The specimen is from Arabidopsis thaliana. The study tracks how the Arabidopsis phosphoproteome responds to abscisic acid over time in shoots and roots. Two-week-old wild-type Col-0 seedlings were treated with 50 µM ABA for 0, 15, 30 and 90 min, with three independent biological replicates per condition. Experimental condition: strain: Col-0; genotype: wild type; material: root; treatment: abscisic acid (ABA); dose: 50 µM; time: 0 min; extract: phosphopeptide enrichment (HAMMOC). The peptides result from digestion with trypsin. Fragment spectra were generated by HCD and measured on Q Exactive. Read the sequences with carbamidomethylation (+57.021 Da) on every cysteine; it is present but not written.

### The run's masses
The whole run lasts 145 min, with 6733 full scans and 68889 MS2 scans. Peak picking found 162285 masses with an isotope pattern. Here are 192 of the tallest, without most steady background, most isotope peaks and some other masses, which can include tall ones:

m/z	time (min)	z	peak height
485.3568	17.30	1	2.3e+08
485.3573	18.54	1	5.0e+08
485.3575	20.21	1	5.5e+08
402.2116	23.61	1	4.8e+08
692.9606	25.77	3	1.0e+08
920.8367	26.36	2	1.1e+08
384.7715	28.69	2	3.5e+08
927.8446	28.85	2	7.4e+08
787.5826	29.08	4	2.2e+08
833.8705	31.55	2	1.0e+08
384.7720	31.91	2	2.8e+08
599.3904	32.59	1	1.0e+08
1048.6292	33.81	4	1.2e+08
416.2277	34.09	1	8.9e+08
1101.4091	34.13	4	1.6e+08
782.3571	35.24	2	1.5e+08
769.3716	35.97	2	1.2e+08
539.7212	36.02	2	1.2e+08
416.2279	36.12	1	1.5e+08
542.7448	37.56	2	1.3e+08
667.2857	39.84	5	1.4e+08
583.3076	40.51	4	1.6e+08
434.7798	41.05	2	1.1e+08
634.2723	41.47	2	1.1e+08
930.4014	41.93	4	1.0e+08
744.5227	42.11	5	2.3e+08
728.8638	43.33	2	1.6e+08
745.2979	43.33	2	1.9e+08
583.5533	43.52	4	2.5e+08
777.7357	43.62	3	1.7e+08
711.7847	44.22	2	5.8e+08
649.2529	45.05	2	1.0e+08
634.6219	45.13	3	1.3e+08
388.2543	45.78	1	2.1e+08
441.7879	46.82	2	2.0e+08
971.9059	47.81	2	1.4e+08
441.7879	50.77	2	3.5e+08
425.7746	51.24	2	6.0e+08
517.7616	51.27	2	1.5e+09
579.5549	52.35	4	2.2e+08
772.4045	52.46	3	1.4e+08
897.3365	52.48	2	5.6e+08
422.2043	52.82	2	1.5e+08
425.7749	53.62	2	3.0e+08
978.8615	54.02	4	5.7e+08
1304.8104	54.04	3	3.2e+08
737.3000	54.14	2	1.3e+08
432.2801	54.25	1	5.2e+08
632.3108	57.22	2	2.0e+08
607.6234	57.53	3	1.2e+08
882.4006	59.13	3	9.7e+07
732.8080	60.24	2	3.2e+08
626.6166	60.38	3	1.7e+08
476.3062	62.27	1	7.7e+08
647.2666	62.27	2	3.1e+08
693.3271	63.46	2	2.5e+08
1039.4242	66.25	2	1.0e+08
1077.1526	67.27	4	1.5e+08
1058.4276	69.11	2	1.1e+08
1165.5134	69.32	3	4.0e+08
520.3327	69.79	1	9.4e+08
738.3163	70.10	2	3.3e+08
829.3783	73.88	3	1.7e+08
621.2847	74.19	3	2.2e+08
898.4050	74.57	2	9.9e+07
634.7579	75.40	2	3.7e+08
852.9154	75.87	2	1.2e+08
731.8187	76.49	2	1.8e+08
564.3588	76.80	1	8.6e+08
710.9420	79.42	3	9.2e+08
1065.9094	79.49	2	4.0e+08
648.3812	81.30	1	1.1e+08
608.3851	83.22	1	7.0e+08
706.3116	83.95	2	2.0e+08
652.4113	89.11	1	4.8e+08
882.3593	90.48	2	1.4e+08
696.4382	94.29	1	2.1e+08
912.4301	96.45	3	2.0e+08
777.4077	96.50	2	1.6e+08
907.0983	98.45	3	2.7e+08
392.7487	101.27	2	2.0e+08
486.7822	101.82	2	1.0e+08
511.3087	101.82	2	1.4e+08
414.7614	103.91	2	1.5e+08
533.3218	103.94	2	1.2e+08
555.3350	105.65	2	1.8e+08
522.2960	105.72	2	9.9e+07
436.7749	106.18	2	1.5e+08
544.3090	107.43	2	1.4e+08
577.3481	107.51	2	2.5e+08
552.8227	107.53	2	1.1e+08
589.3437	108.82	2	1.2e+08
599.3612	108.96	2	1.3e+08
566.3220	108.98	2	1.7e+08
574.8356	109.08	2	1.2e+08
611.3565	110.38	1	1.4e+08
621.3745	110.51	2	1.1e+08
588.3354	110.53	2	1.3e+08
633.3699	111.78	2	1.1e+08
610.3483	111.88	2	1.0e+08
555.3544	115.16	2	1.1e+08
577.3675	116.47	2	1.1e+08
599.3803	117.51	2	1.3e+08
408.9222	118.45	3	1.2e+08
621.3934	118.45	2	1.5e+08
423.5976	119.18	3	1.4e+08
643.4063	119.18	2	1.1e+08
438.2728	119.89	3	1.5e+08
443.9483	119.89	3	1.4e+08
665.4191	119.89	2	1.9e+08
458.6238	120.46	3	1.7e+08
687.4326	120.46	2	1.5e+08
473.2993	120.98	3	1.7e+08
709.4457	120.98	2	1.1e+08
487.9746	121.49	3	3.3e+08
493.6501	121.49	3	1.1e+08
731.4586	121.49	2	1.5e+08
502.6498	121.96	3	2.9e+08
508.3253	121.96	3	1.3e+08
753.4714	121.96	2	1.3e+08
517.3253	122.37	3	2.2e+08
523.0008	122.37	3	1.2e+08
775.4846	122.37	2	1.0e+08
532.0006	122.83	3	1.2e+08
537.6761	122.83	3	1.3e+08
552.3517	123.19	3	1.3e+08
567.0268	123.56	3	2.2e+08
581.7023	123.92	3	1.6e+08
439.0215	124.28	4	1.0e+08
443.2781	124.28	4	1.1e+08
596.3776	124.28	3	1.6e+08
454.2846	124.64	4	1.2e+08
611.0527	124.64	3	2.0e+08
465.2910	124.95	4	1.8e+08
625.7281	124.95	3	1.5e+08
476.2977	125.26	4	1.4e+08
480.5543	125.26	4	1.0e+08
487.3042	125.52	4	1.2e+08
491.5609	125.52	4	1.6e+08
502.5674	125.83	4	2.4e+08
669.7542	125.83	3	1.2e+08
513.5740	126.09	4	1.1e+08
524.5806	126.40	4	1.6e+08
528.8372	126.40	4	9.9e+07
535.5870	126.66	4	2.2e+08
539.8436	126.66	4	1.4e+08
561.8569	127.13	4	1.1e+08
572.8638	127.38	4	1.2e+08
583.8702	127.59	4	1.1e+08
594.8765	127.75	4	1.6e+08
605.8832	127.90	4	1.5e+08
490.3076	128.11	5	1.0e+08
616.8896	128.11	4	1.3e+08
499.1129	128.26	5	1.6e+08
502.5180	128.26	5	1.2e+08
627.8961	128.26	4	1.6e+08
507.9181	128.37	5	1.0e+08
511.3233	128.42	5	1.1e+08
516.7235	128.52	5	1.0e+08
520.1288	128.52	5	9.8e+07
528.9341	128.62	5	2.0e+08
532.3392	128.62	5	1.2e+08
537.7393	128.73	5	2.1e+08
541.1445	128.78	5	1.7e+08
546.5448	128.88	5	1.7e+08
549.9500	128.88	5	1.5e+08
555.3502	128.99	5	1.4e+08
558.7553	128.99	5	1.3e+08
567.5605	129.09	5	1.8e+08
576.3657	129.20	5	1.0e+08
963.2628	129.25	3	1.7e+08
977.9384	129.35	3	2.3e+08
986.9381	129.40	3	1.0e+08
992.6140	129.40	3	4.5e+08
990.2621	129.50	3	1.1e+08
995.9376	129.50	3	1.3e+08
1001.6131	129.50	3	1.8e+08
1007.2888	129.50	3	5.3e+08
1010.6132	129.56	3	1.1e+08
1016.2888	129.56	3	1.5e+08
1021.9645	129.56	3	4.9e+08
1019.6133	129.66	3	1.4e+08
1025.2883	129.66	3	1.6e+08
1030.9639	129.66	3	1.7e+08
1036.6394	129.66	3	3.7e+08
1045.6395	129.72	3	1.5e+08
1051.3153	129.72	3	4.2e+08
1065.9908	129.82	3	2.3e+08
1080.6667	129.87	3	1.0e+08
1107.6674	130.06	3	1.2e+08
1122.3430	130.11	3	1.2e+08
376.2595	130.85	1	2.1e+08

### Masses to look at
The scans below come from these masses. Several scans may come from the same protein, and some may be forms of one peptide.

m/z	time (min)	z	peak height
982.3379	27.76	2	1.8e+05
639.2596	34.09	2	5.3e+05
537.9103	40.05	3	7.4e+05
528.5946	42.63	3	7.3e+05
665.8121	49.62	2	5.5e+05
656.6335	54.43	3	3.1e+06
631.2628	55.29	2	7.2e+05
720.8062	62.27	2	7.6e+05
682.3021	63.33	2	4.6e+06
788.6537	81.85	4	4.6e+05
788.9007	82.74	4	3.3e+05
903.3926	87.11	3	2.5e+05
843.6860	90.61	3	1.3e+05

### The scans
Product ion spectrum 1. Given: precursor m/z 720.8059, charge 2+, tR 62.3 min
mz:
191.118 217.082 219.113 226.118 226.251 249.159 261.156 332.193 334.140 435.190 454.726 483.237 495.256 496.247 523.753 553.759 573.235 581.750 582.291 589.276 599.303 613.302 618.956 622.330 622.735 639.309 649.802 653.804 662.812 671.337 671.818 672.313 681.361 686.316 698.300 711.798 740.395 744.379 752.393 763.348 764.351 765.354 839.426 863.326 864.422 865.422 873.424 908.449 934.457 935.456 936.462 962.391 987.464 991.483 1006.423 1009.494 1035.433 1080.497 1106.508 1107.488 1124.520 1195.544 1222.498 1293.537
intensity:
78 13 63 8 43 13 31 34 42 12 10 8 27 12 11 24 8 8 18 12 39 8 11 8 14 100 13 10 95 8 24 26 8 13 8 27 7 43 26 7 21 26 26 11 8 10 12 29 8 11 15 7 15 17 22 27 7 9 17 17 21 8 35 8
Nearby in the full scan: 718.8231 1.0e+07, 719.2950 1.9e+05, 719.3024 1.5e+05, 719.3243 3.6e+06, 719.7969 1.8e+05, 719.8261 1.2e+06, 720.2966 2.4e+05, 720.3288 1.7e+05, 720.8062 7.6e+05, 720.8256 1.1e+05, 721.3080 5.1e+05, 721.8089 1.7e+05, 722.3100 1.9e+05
Possible identities: {"FADTS[Phospho]SLGSYANK": "95%"}
Matched peaks:
* 639.309 = y6
* 191.118 = a2
* 219.113 = b2
* 334.140 = b3
* 1222.498 = y11
* 332.193 = y3
* 261.156 = y2
* 908.449 = y9-H3PO4
* 711.798 = precursor-H2O(2+)
* 495.256 = y4
* 1009.494 = y10-H3PO4
* 752.393 = y7
* 839.426 = y8
* 671.818 = precursor-H3PO4(2+)
* 1006.423 = y9
* 1124.520 = y11-H3PO4
* 582.291 = y5
* 217.082 = internal-DT
* 435.190 = b4
* 454.726 = y9-H3PO4(2+)
* 1293.537 = y12

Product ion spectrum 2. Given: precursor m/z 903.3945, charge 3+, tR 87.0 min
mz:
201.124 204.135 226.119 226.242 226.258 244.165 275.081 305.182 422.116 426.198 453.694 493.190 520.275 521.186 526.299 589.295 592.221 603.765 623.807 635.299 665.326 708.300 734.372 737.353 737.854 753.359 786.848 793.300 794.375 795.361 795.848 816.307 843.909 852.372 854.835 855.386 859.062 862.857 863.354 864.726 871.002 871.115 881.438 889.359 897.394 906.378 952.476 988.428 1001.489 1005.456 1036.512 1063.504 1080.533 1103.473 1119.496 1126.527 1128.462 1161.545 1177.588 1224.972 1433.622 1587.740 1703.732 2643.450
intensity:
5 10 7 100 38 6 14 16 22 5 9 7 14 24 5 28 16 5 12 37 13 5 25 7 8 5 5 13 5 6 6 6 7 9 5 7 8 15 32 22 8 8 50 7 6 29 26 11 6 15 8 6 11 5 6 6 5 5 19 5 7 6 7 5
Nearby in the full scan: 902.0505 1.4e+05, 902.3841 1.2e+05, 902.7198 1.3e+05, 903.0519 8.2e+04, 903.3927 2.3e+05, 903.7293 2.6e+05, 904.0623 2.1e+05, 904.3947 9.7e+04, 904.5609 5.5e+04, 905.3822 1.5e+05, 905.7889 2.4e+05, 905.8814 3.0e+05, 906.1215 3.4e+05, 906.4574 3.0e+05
Possible identities: {"NCM[Oxidation]VASNLVNSGTS[Phospho]PQAFVDSQTGK": "95%"}
Matched peaks:
* 881.438 = y8
* 635.299 = y6
* 906.378 = b8
* 589.295 = y11(2+)
* 952.476 = y9
* 734.372 = y7
* 521.186 = b4
* 422.116 = b3
* 1177.588 = y11
* 305.182 = y3
* 592.221 = b5
* 1005.456 = b9
* 275.081 = b2
* 520.275 = y5
* 793.300 = b7
* 623.807 = y12-H3PO4(2+)
* 988.428 = b9-NH3
* 1080.533 = y10
* 204.135 = y2
* 852.372 = y16(2+)
* 1433.622 = b14-H3PO4
* 889.359 = b8-NH3
* 1703.732 = y16
* 493.190 = a4
* 226.119 = internal-PQ
* 897.394 = precursor-H2O(3+)
* 1119.496 = b10
* 1063.504 = y10-NH3

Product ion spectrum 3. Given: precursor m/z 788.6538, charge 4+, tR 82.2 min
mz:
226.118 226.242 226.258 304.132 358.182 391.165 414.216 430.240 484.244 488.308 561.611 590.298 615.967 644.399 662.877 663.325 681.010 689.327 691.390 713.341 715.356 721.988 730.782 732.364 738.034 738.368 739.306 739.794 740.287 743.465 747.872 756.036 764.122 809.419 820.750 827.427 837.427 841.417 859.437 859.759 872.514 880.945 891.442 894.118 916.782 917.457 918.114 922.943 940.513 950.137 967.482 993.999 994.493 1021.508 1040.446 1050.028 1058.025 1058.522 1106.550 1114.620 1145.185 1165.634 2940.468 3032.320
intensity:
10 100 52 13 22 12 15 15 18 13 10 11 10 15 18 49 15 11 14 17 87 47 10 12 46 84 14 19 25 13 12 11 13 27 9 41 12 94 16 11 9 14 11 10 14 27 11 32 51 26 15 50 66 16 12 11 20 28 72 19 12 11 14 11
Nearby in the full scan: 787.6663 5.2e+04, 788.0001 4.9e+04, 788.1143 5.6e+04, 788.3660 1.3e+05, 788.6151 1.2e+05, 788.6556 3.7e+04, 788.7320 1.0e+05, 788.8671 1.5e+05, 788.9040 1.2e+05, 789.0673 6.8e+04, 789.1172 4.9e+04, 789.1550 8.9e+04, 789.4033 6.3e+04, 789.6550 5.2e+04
Possible identities: {"SGISKPEQIPGAPESYFHDRPIITQNNR": "60%"}
Matched peaks:
* 738.368 = y19(3+) M+1
* 1106.550 = y19(2+)
* 994.493 = y16(2+) M+1
* 940.513 = b9
* 993.999 = y16(2+)
* 738.034 = y19(3+)
* 827.427 = b8
* 1058.522 = y18(2+) M+1
* 809.419 = b8-H2O
* 1058.025 = y18(2+)
* 414.216 = b8(2+)
* 880.945 = y14(2+)
* 837.427 = y13(2+)
* 1165.634 = b12
* 226.118 = internal-PGA

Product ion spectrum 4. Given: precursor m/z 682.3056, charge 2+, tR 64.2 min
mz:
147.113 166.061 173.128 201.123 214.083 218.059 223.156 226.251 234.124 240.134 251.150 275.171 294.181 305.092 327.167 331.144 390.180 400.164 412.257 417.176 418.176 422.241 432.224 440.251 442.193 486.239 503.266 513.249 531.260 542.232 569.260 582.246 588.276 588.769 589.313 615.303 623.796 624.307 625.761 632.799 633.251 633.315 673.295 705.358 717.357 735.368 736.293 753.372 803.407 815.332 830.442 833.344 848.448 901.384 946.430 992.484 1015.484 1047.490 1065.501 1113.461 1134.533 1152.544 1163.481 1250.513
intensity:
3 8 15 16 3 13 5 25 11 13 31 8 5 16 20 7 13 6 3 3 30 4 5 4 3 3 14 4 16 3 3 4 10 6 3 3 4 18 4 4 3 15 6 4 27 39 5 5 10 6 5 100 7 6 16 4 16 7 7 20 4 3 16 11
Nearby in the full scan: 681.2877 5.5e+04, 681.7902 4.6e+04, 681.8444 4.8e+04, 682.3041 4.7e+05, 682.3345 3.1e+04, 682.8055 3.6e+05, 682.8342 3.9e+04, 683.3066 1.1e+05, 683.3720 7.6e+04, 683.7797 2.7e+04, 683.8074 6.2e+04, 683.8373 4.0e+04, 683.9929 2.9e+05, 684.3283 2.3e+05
Possible identities: {"LSGCLPSTSS[Phospho]FK": "45%", "LSGCLPSTS[Phospho]SFK": "25%", "LSGCLPST[Phospho]SSFK": "15%", "LSGCLPS[Phospho]TSSFK": "10%"}
Matched peaks (best match):
* 833.344 = y7
* 735.368 = y7-H3PO4
* 418.176 = b4
* 1163.481 = y10
* 201.123 = b2
* 946.430 = y8
* 305.092 = internal-SGC
* 531.260 = b5
* 633.315 = precursor-H3PO4(2+)
* 173.128 = a2
* 503.266 = a5
* 240.134 = b3-H2O
* 390.180 = a4
* 218.059 = internal-GC
* 1250.513 = y11
* 1065.501 = y10-H3PO4
* 331.144 = internal-GCL
* 848.448 = y8-H3PO4
* 673.295 = precursor-H2O(2+)
* 815.332 = y7-H2O
* 400.164 = b4-H2O
* 736.293 = y6
* 294.181 = y2
* 625.761 = y11(2+)
* 582.246 = y10(2+)
* 513.249 = b5-H2O
* 1152.544 = y11-H3PO4
* 147.113 = y1
* 417.176 = y7(2+)

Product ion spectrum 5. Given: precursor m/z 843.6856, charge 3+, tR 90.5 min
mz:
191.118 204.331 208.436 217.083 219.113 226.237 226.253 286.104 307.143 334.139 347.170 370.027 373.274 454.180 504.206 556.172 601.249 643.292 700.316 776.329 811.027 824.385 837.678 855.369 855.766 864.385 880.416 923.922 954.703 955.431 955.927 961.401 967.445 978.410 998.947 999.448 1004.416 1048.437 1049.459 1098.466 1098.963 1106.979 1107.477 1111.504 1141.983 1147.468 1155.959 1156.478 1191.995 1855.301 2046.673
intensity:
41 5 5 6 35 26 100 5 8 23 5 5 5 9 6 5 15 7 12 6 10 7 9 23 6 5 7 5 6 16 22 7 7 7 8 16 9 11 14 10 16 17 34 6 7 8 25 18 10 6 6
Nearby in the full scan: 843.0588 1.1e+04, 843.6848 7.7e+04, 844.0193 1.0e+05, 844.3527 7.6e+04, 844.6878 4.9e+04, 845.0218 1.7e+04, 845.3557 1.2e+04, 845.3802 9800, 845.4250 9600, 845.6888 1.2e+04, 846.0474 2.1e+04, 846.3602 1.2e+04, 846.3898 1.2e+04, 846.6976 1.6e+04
Possible identities: {"FADTSSLGS[Phospho]YANKEDYVFM[Oxidation]CK": "85%", "FADTSS[Phospho]LGSYANKEDYVFM[Oxidation]CK": "10%"}
Matched peaks (best match):
* 191.118 = a2
* 219.113 = b2
* 1107.477 = y19-H3PO4(2+) M+1
* 1155.959 = y19(2+)
* 855.369 = y14-H3PO4(2+)
* 334.139 = b3
* 955.927 = y16-H3PO4(2+) M+1
* 1106.979 = y19-H3PO4(2+)
* 999.448 = y17-H3PO4(2+) M+1
* 1098.963 = y18(2+) M+1
* 955.431 = y16-H3PO4(2+)
* 601.249 = y4
* 1049.459 = y18-H3PO4(2+)
* 700.316 = y5
* 811.027 = precursor-H3PO4(3+)
* 1098.466 = y18(2+)
* 454.180 = y3
* 837.678 = precursor-H2O(3+)
* 1004.416 = y16(2+)
* 998.947 = y17-H3PO4(2+)
* 1147.468 = y19-NH3(2+)
* 307.143 = y2
* 978.410 = y7
* 504.206 = b5-H2O
* 776.329 = b14(2+)
* 217.083 = internal-DT

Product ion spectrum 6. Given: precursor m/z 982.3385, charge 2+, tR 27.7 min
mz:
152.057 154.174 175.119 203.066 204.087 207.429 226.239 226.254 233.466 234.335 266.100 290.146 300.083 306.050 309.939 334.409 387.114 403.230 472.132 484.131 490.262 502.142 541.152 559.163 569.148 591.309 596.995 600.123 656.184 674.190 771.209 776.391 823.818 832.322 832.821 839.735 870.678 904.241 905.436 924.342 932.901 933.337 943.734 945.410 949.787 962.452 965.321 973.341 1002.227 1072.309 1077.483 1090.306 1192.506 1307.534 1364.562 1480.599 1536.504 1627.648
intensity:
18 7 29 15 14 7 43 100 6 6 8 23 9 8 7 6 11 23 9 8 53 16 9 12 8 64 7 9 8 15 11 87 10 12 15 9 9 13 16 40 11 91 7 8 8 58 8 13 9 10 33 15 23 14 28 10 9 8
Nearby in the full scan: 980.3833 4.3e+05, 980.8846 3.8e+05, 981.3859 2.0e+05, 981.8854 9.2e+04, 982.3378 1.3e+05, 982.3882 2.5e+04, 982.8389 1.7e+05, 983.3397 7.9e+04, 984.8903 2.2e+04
Possible identities: {"SDDS[Phospho]DGDDDGEGQTSLDR": "95%"}
Matched peaks:
* 776.391 = y7
* 591.309 = y5
* 962.452 = y9
* 490.262 = y4
* 1077.483 = y10
* 175.119 = y1
* 1364.562 = y13
* 403.230 = y3
* 1192.506 = y11
* 290.146 = y2
* 502.142 = b5-H3PO4
* 905.436 = y8
* 674.190 = b7-H3PO4
* 1090.306 = b11-H3PO4
* 832.821 = y16-H3PO4(2+) M+1
* 203.066 = b2
* 1307.534 = y12
* 904.241 = b9-H3PO4
* 973.341 = precursor-H2O(2+)
* 559.163 = b6-H3PO4
* 832.322 = y16-H3PO4(2+)
* 387.114 = b4-H3PO4
* 300.083 = b3-H2O
* 1002.227 = b9
* 600.123 = b5

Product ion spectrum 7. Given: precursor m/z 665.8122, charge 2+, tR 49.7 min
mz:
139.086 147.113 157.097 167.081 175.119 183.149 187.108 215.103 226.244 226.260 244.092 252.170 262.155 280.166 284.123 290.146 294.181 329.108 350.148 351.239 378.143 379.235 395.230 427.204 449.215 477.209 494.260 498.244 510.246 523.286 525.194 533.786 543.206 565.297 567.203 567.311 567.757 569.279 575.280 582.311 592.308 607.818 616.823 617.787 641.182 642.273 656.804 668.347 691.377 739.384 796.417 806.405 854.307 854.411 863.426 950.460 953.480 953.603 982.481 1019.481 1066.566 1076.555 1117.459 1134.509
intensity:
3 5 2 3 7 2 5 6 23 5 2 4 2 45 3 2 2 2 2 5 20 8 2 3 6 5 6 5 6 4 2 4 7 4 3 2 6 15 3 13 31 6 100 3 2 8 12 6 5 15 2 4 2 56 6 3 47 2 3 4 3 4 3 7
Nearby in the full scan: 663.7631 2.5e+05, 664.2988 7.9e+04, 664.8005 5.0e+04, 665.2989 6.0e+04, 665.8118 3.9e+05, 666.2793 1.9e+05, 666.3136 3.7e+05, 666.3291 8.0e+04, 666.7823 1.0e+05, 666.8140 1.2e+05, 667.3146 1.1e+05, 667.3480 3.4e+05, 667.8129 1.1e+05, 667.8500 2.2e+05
Possible identities: {"S[Phospho]PLVDAVAAHDR": "99%"}
Matched peaks:
* 616.823 = precursor-H3PO4(2+)
* 854.411 = y8
* 953.480 = y9
* 280.166 = b3-H3PO4
* 378.143 = b3
* 739.384 = y7
* 569.279 = y5
* 582.311 = y11(2+)
* 656.804 = precursor-H2O(2+)
* 379.235 = b4-H3PO4
* 175.119 = y1
* 494.260 = b5-H3PO4
* 215.103 = internal-VD
* 668.347 = y6
* 449.215 = a4
* 498.244 = y4
* 187.108 = internal-VD-CO
* 477.209 = b4
* 533.786 = y10(2+)
* 565.297 = b6-H3PO4
* 1066.566 = y10
* 427.204 = y3
* 167.081 = b2-H3PO4
* 290.146 = y2
* 350.148 = a3

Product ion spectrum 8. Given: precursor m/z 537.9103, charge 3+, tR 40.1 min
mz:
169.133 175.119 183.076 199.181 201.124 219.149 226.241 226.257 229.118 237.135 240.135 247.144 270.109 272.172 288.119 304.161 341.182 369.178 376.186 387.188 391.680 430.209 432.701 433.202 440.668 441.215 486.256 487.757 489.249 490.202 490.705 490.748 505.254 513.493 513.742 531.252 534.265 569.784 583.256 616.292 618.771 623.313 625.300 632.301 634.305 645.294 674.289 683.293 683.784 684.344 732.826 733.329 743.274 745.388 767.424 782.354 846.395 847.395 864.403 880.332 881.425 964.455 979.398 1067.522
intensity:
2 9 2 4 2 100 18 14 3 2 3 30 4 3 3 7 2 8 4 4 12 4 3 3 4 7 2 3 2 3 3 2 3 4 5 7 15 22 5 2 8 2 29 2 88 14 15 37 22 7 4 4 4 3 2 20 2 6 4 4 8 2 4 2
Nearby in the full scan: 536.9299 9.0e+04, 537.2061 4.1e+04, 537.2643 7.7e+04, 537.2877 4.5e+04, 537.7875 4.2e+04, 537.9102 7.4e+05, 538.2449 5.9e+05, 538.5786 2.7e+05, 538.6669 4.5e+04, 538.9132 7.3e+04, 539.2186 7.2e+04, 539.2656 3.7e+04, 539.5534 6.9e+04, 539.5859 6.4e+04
Possible identities: {"FVEASVVHNTGS[Phospho]ER": "70%", "FVEASVVHNT[Phospho]GSER": "25%"}
Matched peaks (best match):
* 219.149 = a2
* 634.305 = y12-H3PO4(2+)
* 683.293 = y12(2+)
* 247.144 = b2
* 569.784 = y11-H3PO4(2+)
* 782.354 = y7-H3PO4
* 674.289 = y12-H2O(2+)
* 645.294 = y6-H3PO4
* 391.680 = y7-H3PO4(2+)
* 175.119 = y1
* 881.425 = y8-H3PO4
* 618.771 = y11(2+)
* 531.252 = y5-H3PO4
* 441.215 = y8-H3PO4(2+)
* 304.161 = y2
* 583.256 = y10(2+)
* 733.329 = y13(2+) M+1
* 270.109 = internal-EAS-H2O
* 732.826 = y13(2+)
* 387.188 = internal-VEAS
* 440.668 = y7(2+)
* 880.332 = y7
* 376.186 = b3
* 743.274 = y6
* 430.209 = y4-H3PO4
* 979.398 = y8
* 505.254 = precursor-H3PO4(3+)
* 490.705 = y8(2+) M+1
* 490.202 = y8(2+)
* 229.118 = internal-VE
* 288.119 = internal-EAS
* 490.748 = y9-H3PO4(2+)
* 237.135 = internal-VH
* 1067.522 = b10-NH3
* 201.124 = internal-VE-CO

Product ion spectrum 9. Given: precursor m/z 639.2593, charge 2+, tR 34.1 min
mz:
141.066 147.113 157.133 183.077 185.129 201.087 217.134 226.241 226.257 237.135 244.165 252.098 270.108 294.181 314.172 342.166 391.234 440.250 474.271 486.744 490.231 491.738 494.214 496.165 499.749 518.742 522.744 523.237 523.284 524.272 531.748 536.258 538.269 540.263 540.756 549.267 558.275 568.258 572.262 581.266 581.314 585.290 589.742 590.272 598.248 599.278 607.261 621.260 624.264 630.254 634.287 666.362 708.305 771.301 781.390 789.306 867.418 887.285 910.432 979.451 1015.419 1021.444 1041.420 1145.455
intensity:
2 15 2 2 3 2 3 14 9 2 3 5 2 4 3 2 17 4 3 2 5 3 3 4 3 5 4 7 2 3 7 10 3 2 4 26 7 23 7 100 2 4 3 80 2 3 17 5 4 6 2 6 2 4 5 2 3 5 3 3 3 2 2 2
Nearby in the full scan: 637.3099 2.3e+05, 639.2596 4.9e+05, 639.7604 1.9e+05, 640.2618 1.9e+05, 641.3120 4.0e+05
Possible identities: {"[Acetyl]-GTS[Phospho]EDKM[Oxidation]PFK": "99%"}
Matched peaks:
* 590.272 = precursor-H3PO4(2+)
* 607.261 = precursor-CH4SO(2+)
* 391.234 = y3
* 147.113 = y1
* 666.362 = y5
* 630.254 = precursor-H2O(2+)
* 490.231 = y8-H3PO4(2+)
* 781.390 = y6
* 887.285 = b7
* 294.181 = y2
* 540.756 = y9-H3PO4(2+)
* 538.269 = y4
* 474.271 = y4-CH4SO
* 979.451 = y8-H3PO4
* 910.432 = y7
* 589.742 = y9(2+)
* 183.077 = b2-H2O
* 789.306 = b7-H3PO4
* 201.087 = b2
* 270.108 = b3-H3PO4

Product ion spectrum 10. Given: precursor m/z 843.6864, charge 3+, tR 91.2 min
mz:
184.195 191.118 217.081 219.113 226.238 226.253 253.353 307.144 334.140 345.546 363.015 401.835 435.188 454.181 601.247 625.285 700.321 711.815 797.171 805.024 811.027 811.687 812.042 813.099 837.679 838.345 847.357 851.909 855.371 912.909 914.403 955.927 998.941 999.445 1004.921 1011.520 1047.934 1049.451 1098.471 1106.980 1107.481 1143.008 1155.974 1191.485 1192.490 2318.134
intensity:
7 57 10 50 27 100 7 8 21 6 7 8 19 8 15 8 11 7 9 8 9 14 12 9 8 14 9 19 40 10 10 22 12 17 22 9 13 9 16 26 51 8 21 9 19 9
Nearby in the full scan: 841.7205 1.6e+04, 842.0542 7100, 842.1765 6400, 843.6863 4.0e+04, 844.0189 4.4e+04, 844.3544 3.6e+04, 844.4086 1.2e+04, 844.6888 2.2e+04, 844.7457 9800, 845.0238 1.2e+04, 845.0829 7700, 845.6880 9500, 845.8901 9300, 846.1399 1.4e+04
The same precursor as scan 5. Shared peaks include that scan's b2, b3, y2, y3, y4, y5, y18(2+) and y19(2+).
Possible identities: {"FADTSSLGS[Phospho]YANKEDYVFM[Oxidation]CK": "90%"}
Matched peaks:
* 191.118 = a2
* 1107.481 = y19-H3PO4(2+) M+1
* 219.113 = b2
* 855.371 = y14-H3PO4(2+)
* 1106.980 = y19-H3PO4(2+)
* 334.140 = b3
* 1155.974 = y19(2+)
* 435.188 = b4
* 999.445 = y17-H3PO4(2+) M+1
* 1098.471 = y18(2+)
* 601.247 = y4
* 1047.934 = y17(2+)
* 998.941 = y17-H3PO4(2+)
* 700.321 = y5
* 217.081 = internal-DT
* 811.027 = precursor-H3PO4(3+)
* 1191.485 = y20(2+)
* 454.181 = y3
* 307.144 = y2
* 837.679 = precursor-H2O(3+)

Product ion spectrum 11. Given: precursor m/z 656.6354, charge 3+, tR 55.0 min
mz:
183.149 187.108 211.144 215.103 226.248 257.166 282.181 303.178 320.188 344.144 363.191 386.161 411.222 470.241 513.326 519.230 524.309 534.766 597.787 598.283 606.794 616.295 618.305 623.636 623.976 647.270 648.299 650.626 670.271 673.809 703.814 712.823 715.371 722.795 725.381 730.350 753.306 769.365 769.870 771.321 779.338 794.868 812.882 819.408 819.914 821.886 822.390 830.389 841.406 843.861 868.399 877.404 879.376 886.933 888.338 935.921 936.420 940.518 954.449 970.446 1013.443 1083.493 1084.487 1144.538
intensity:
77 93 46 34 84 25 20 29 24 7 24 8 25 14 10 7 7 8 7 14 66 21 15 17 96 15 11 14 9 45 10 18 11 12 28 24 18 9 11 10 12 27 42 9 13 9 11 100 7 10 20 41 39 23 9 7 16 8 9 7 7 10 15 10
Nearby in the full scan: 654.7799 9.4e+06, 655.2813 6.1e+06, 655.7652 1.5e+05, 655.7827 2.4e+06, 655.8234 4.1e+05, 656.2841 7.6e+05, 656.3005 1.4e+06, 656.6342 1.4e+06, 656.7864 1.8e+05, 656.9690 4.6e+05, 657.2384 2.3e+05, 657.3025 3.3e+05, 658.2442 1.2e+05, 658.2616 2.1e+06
Possible identities: {"DVESIESTS[Phospho]PKPSLDQR": "65%", "DVESIES[Phospho]TSPKPSLDQR": "25%", "DVESIEST[Phospho]SPKPSLDQR": "10%"}
Matched peaks (best match):
* 623.976 = precursor-H3PO4(3+)
* 187.108 = a2
* 812.882 = y14(2+)
* 877.404 = y15(2+)
* 215.103 = b2
* 303.178 = y2
* 868.399 = y15-H2O(2+)
* 712.823 = y12(2+)
* 650.626 = precursor-H2O(3+)
* 769.870 = y13(2+) M+1
* 715.371 = y6
* 648.299 = y11(2+)
* 703.814 = y12-H2O(2+)
* 769.365 = y13(2+)
* 940.518 = y8
* 344.144 = b3

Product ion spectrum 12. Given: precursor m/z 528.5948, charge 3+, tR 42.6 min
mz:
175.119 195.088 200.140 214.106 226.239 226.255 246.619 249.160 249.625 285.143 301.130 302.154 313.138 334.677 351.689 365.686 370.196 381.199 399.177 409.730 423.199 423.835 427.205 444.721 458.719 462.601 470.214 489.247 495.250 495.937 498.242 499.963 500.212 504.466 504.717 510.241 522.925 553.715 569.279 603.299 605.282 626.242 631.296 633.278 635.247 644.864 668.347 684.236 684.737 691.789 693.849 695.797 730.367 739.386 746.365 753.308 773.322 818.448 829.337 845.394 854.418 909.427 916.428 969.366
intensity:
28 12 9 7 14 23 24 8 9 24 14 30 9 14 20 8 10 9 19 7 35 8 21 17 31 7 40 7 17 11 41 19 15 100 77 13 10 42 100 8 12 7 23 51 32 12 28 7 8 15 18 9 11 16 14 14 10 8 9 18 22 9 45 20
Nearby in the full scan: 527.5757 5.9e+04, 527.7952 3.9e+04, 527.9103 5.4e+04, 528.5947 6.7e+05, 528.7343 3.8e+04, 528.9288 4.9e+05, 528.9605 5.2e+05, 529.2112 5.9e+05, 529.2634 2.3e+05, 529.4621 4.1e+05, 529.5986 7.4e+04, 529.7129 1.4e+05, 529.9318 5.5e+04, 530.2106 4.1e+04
Relative to scan 7, this peptide measures about 253.15 Da heavier. Recurring here: that scan's y1, y3, y4, y5, y6, y7 and y8. Moved by the same mass: scan 7's b3 to 631.296 (b5 here), b4 to 730.367 (b6 here).
Possible identities: {"PRS[Phospho]PLVDAVAAHDR": "99%"}
Matched peaks:
* 569.279 = y5
* 916.428 = b8
* 498.242 = y4
* 423.199 = b7(2+)
* 458.719 = b8(2+)
* 175.119 = y1
* 668.347 = y6
* 285.143 = y5(2+)
* 631.296 = b5
* 854.418 = y8
* 427.205 = y3
* 845.394 = b7
* 739.386 = y7
* 334.677 = y6(2+)
* 495.937 = precursor-H3PO4(3+)
* 730.367 = b6
* 370.196 = y7(2+)
* 249.625 = y4(2+)
* 818.448 = b8-H3PO4
* 365.686 = b6(2+)
* 603.299 = a5
* 409.730 = b8-H3PO4(2+)
* 214.106 = y3(2+)

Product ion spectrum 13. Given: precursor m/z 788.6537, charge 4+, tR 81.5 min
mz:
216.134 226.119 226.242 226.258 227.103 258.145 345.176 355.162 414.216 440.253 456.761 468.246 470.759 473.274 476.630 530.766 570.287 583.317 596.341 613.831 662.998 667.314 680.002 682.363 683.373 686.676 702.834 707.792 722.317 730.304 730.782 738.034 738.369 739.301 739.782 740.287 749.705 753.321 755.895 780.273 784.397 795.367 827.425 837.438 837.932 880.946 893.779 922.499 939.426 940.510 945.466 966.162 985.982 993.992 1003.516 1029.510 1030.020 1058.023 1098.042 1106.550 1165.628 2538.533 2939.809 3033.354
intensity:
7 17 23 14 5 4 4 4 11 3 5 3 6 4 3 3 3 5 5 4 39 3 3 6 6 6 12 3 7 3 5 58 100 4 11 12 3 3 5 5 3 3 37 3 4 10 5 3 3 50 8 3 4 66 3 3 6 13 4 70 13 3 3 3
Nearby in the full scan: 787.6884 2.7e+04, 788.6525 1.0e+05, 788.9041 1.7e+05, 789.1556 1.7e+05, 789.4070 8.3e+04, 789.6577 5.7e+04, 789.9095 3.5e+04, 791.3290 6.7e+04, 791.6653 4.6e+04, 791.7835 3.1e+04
Possible identities: {"SGISKPEQIPGAPESYFHDRPIITQNNR": "99%"}
Matched peaks:
* 738.369 = y19(3+) M+1
* 1106.550 = y19(2+)
* 993.992 = y16(2+)
* 738.034 = y19(3+)
* 940.510 = b9
* 662.998 = y16(3+)
* 827.425 = b8
* 226.119 = internal-PGA
* 1165.628 = b12
* 1058.023 = y18(2+)
* 414.216 = b8(2+)
* 880.946 = y14(2+)
* 945.466 = y15(2+)
* 216.134 = internal-SK
* 1030.020 = y17(2+) M+1
* 470.759 = b9(2+)
* 686.676 = y17(3+)
* 682.363 = y11(2+)
* 755.895 = y12(2+)
* 893.779 = y23(3+)
* 583.317 = b12(2+)
* 227.103 = internal-PE
* 345.176 = b4
* 355.162 = internal-PEQ
* 258.145 = b3
* 613.831 = y10(2+)
* 1098.042 = y19-NH3(2+)
* 473.274 = b5
* 468.246 = internal-PEQI
* 922.499 = b9-H2O
* 1029.510 = y17(2+)
* 784.397 = precursor-NH3(4+)

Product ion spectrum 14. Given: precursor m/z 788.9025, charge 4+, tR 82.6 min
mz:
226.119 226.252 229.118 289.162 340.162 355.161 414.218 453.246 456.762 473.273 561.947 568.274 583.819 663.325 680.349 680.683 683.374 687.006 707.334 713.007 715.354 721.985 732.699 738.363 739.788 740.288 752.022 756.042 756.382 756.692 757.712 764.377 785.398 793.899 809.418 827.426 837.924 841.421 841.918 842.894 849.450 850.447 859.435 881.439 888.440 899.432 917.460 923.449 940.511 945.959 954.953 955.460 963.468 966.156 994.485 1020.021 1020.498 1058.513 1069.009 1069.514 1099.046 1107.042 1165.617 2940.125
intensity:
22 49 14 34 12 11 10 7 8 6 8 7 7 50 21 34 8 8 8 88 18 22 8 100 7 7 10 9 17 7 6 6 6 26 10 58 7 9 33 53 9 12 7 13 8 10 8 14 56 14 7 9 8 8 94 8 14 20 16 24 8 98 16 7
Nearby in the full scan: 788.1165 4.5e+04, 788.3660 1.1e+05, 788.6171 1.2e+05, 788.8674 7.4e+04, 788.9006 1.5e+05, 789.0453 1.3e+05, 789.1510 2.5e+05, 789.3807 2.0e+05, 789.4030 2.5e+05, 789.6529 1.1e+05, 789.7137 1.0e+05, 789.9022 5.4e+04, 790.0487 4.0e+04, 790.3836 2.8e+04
Relative to scan 13, the neutral mass is about 1.00 Da heavier. Shared peaks include that scan's b5, b8, b8(2+), b9 and b12. Moved by the same mass, divided by the ion's charge: that scan's y14(2+) to 881.439, y15(2+) to 945.959, y16(2+) to 994.485, y16(3+) to 663.325, y17(3+) to 687.006.
Possible identities: {"SGISKPEQIPGAPESYFHDRPIITQN[Deamidated]NR": "85%"}
Matched peaks:
* 738.363 = y19(3+)
* 1107.042 = y19(2+)
* 994.485 = y16(2+)
* 827.426 = b8
* 940.511 = b9
* 663.325 = y16(3+)
* 289.162 = y2
* 226.119 = internal-PGA
* 1058.513 = y18(2+)
* 1165.617 = b12
* 945.959 = y15(2+)
* 881.439 = y14(2+)
* 355.161 = internal-PEQ
* 414.218 = b8(2+)
* 809.418 = b8-H2O
* 955.460 = b18-NH3(2+) M+1
* 1099.046 = b20(2+)
* 687.006 = y17(3+)
* 963.468 = b18(2+)
* 837.924 = y13(2+)
* 954.953 = b18-NH3(2+)
* 473.273 = b5

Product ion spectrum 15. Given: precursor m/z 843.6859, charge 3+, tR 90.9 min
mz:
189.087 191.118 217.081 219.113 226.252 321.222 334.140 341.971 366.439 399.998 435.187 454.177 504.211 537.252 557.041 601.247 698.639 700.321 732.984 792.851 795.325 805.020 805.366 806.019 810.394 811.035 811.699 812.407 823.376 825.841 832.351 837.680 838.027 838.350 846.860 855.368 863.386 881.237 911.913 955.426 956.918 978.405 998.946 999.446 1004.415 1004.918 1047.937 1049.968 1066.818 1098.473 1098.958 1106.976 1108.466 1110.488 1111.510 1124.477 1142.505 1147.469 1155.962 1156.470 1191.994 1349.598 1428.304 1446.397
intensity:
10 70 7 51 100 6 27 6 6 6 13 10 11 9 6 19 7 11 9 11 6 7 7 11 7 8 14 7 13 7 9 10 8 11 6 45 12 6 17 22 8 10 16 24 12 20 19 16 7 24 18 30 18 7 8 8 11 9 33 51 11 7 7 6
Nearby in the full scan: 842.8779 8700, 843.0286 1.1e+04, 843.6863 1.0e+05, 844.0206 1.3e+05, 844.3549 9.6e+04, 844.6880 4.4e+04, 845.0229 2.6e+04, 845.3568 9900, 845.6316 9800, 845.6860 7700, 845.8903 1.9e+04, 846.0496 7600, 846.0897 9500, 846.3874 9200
Same precursor as scan 5 and at about the same time. Recurring here: scan 5's b3, y3, y4, y5, y7, y16(2+), y18(2+) and y19(2+).
Possible identities: {"FADTSSLGS[Phospho]YANKEDYVFM[Oxidation]CK": "99%"}
Matched peaks:
* 191.118 = a2
* 1156.470 = y19(2+) M+1
* 219.113 = b2
* 855.368 = y14-H3PO4(2+)
* 1155.962 = y19(2+)
* 1106.976 = y19-H3PO4(2+)
* 334.140 = b3
* 1098.473 = y18(2+)
* 999.446 = y17-H3PO4(2+) M+1
* 955.426 = y16-H3PO4(2+)
* 1004.918 = y16(2+) M+1
* 601.247 = y4
* 1047.937 = y17(2+)
* 911.913 = y15-H3PO4(2+)
* 998.946 = y17-H3PO4(2+)
* 435.187 = b4
* 1004.415 = y16(2+)
* 863.386 = y6
* 700.321 = y5
* 1142.505 = y20-H3PO4(2+)
* 504.211 = b5-H2O
* 837.680 = precursor-H2O(3+)
* 978.405 = y7
* 454.177 = y3
* 189.087 = internal-TS
* 537.252 = y4-CH4SO
* 1147.469 = y19-NH3(2+)
* 811.035 = precursor-H3PO4(3+)
* 217.081 = internal-DT
* 1349.598 = y10

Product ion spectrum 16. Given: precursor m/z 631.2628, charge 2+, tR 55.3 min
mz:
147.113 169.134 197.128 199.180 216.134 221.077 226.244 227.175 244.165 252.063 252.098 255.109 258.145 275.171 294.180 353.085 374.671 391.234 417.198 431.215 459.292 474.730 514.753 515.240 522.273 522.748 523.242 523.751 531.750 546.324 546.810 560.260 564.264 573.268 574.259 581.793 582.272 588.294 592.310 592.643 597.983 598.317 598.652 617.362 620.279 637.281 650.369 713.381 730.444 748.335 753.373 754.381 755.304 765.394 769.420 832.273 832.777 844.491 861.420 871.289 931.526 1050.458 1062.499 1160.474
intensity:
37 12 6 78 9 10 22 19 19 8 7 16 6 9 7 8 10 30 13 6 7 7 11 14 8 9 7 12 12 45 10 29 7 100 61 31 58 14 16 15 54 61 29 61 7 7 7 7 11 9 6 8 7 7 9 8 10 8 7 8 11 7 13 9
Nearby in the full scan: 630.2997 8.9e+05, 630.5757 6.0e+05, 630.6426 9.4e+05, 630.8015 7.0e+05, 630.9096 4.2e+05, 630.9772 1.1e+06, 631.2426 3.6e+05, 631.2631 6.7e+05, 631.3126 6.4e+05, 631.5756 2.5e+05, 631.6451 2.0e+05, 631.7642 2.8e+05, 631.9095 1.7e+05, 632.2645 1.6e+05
Possible identities: {"[Acetyl]-GT[Phospho]SEDKMPFK": "45%", "[Acetyl]-GTS[Phospho]EDKMPFK": "45%"}
Matched peaks (best match):
* 582.272 = precursor-H3PO4(2+)
* 147.113 = y1
* 391.234 = y3
* 522.273 = y4
* 871.289 = b7
* 294.180 = y2
* 650.369 = y5
* 765.394 = y6

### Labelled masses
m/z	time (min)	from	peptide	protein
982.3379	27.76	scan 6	SDDS[Phospho]DGDDDGEGQTSLDR	Uncharacterized protein (A0A1I9LRC2)
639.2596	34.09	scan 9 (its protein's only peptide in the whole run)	[Acetyl]-GTS[Phospho]EDKM[Oxidation]PFK	GBF1 (rests on one peptide)
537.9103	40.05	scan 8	FVEASVVHNTGS[Phospho]ER (site uncertain)	At4g24290
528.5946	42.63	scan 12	PRS[Phospho]PLVDAVAAHDR	SCAR2
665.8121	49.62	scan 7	S[Phospho]PLVDAVAAHDR	SCAR2
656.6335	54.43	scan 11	DVESIESTS[Phospho]PKPSLDQR (site uncertain)	SCAR2
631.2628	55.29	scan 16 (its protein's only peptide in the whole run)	[Acetyl]-GT[Phospho]SEDKMPFK (site uncertain)	GBF1 (rests on one peptide)
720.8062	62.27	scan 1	FADTS[Phospho]SLGSYANK	At4g24290
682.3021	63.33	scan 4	LSGCLPSTSS[Phospho]FK (site uncertain)	SCAR2
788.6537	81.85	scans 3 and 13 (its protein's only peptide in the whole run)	SGISKPEQIPGAPESYFHDRPIITQNNR	hypothetical protein (A0A7G2F0P1) (rests on one peptide)
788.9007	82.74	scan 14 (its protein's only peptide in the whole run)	SGISKPEQIPGAPESYFHDRPIITQN[Deamidated]NR	hypothetical protein (A0A7G2F0P1) (rests on one peptide)
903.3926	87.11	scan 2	NCM[Oxidation]VASNLVNSGTS[Phospho]PQAFVDSQTGK	SCAR2
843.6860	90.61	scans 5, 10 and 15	FADTSSLGS[Phospho]YANKEDYVFM[Oxidation]CK	At4g24290

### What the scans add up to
- Scans 1, 5, 8, 10 and 15: 3 peptides of MACPF domain-containing protein At4g24290 (At4g24290, Q9STW5). These scans cover residues 216-229 and 245-265 of its 606 residues.
- Scans 2, 4, 7, 11 and 12: 5 peptides of Protein SCAR2 (SCAR2, Q5XPJ9). These scans cover residues 475-486, 618-642, 929-945 and 1302-1315 of its 1399 residues.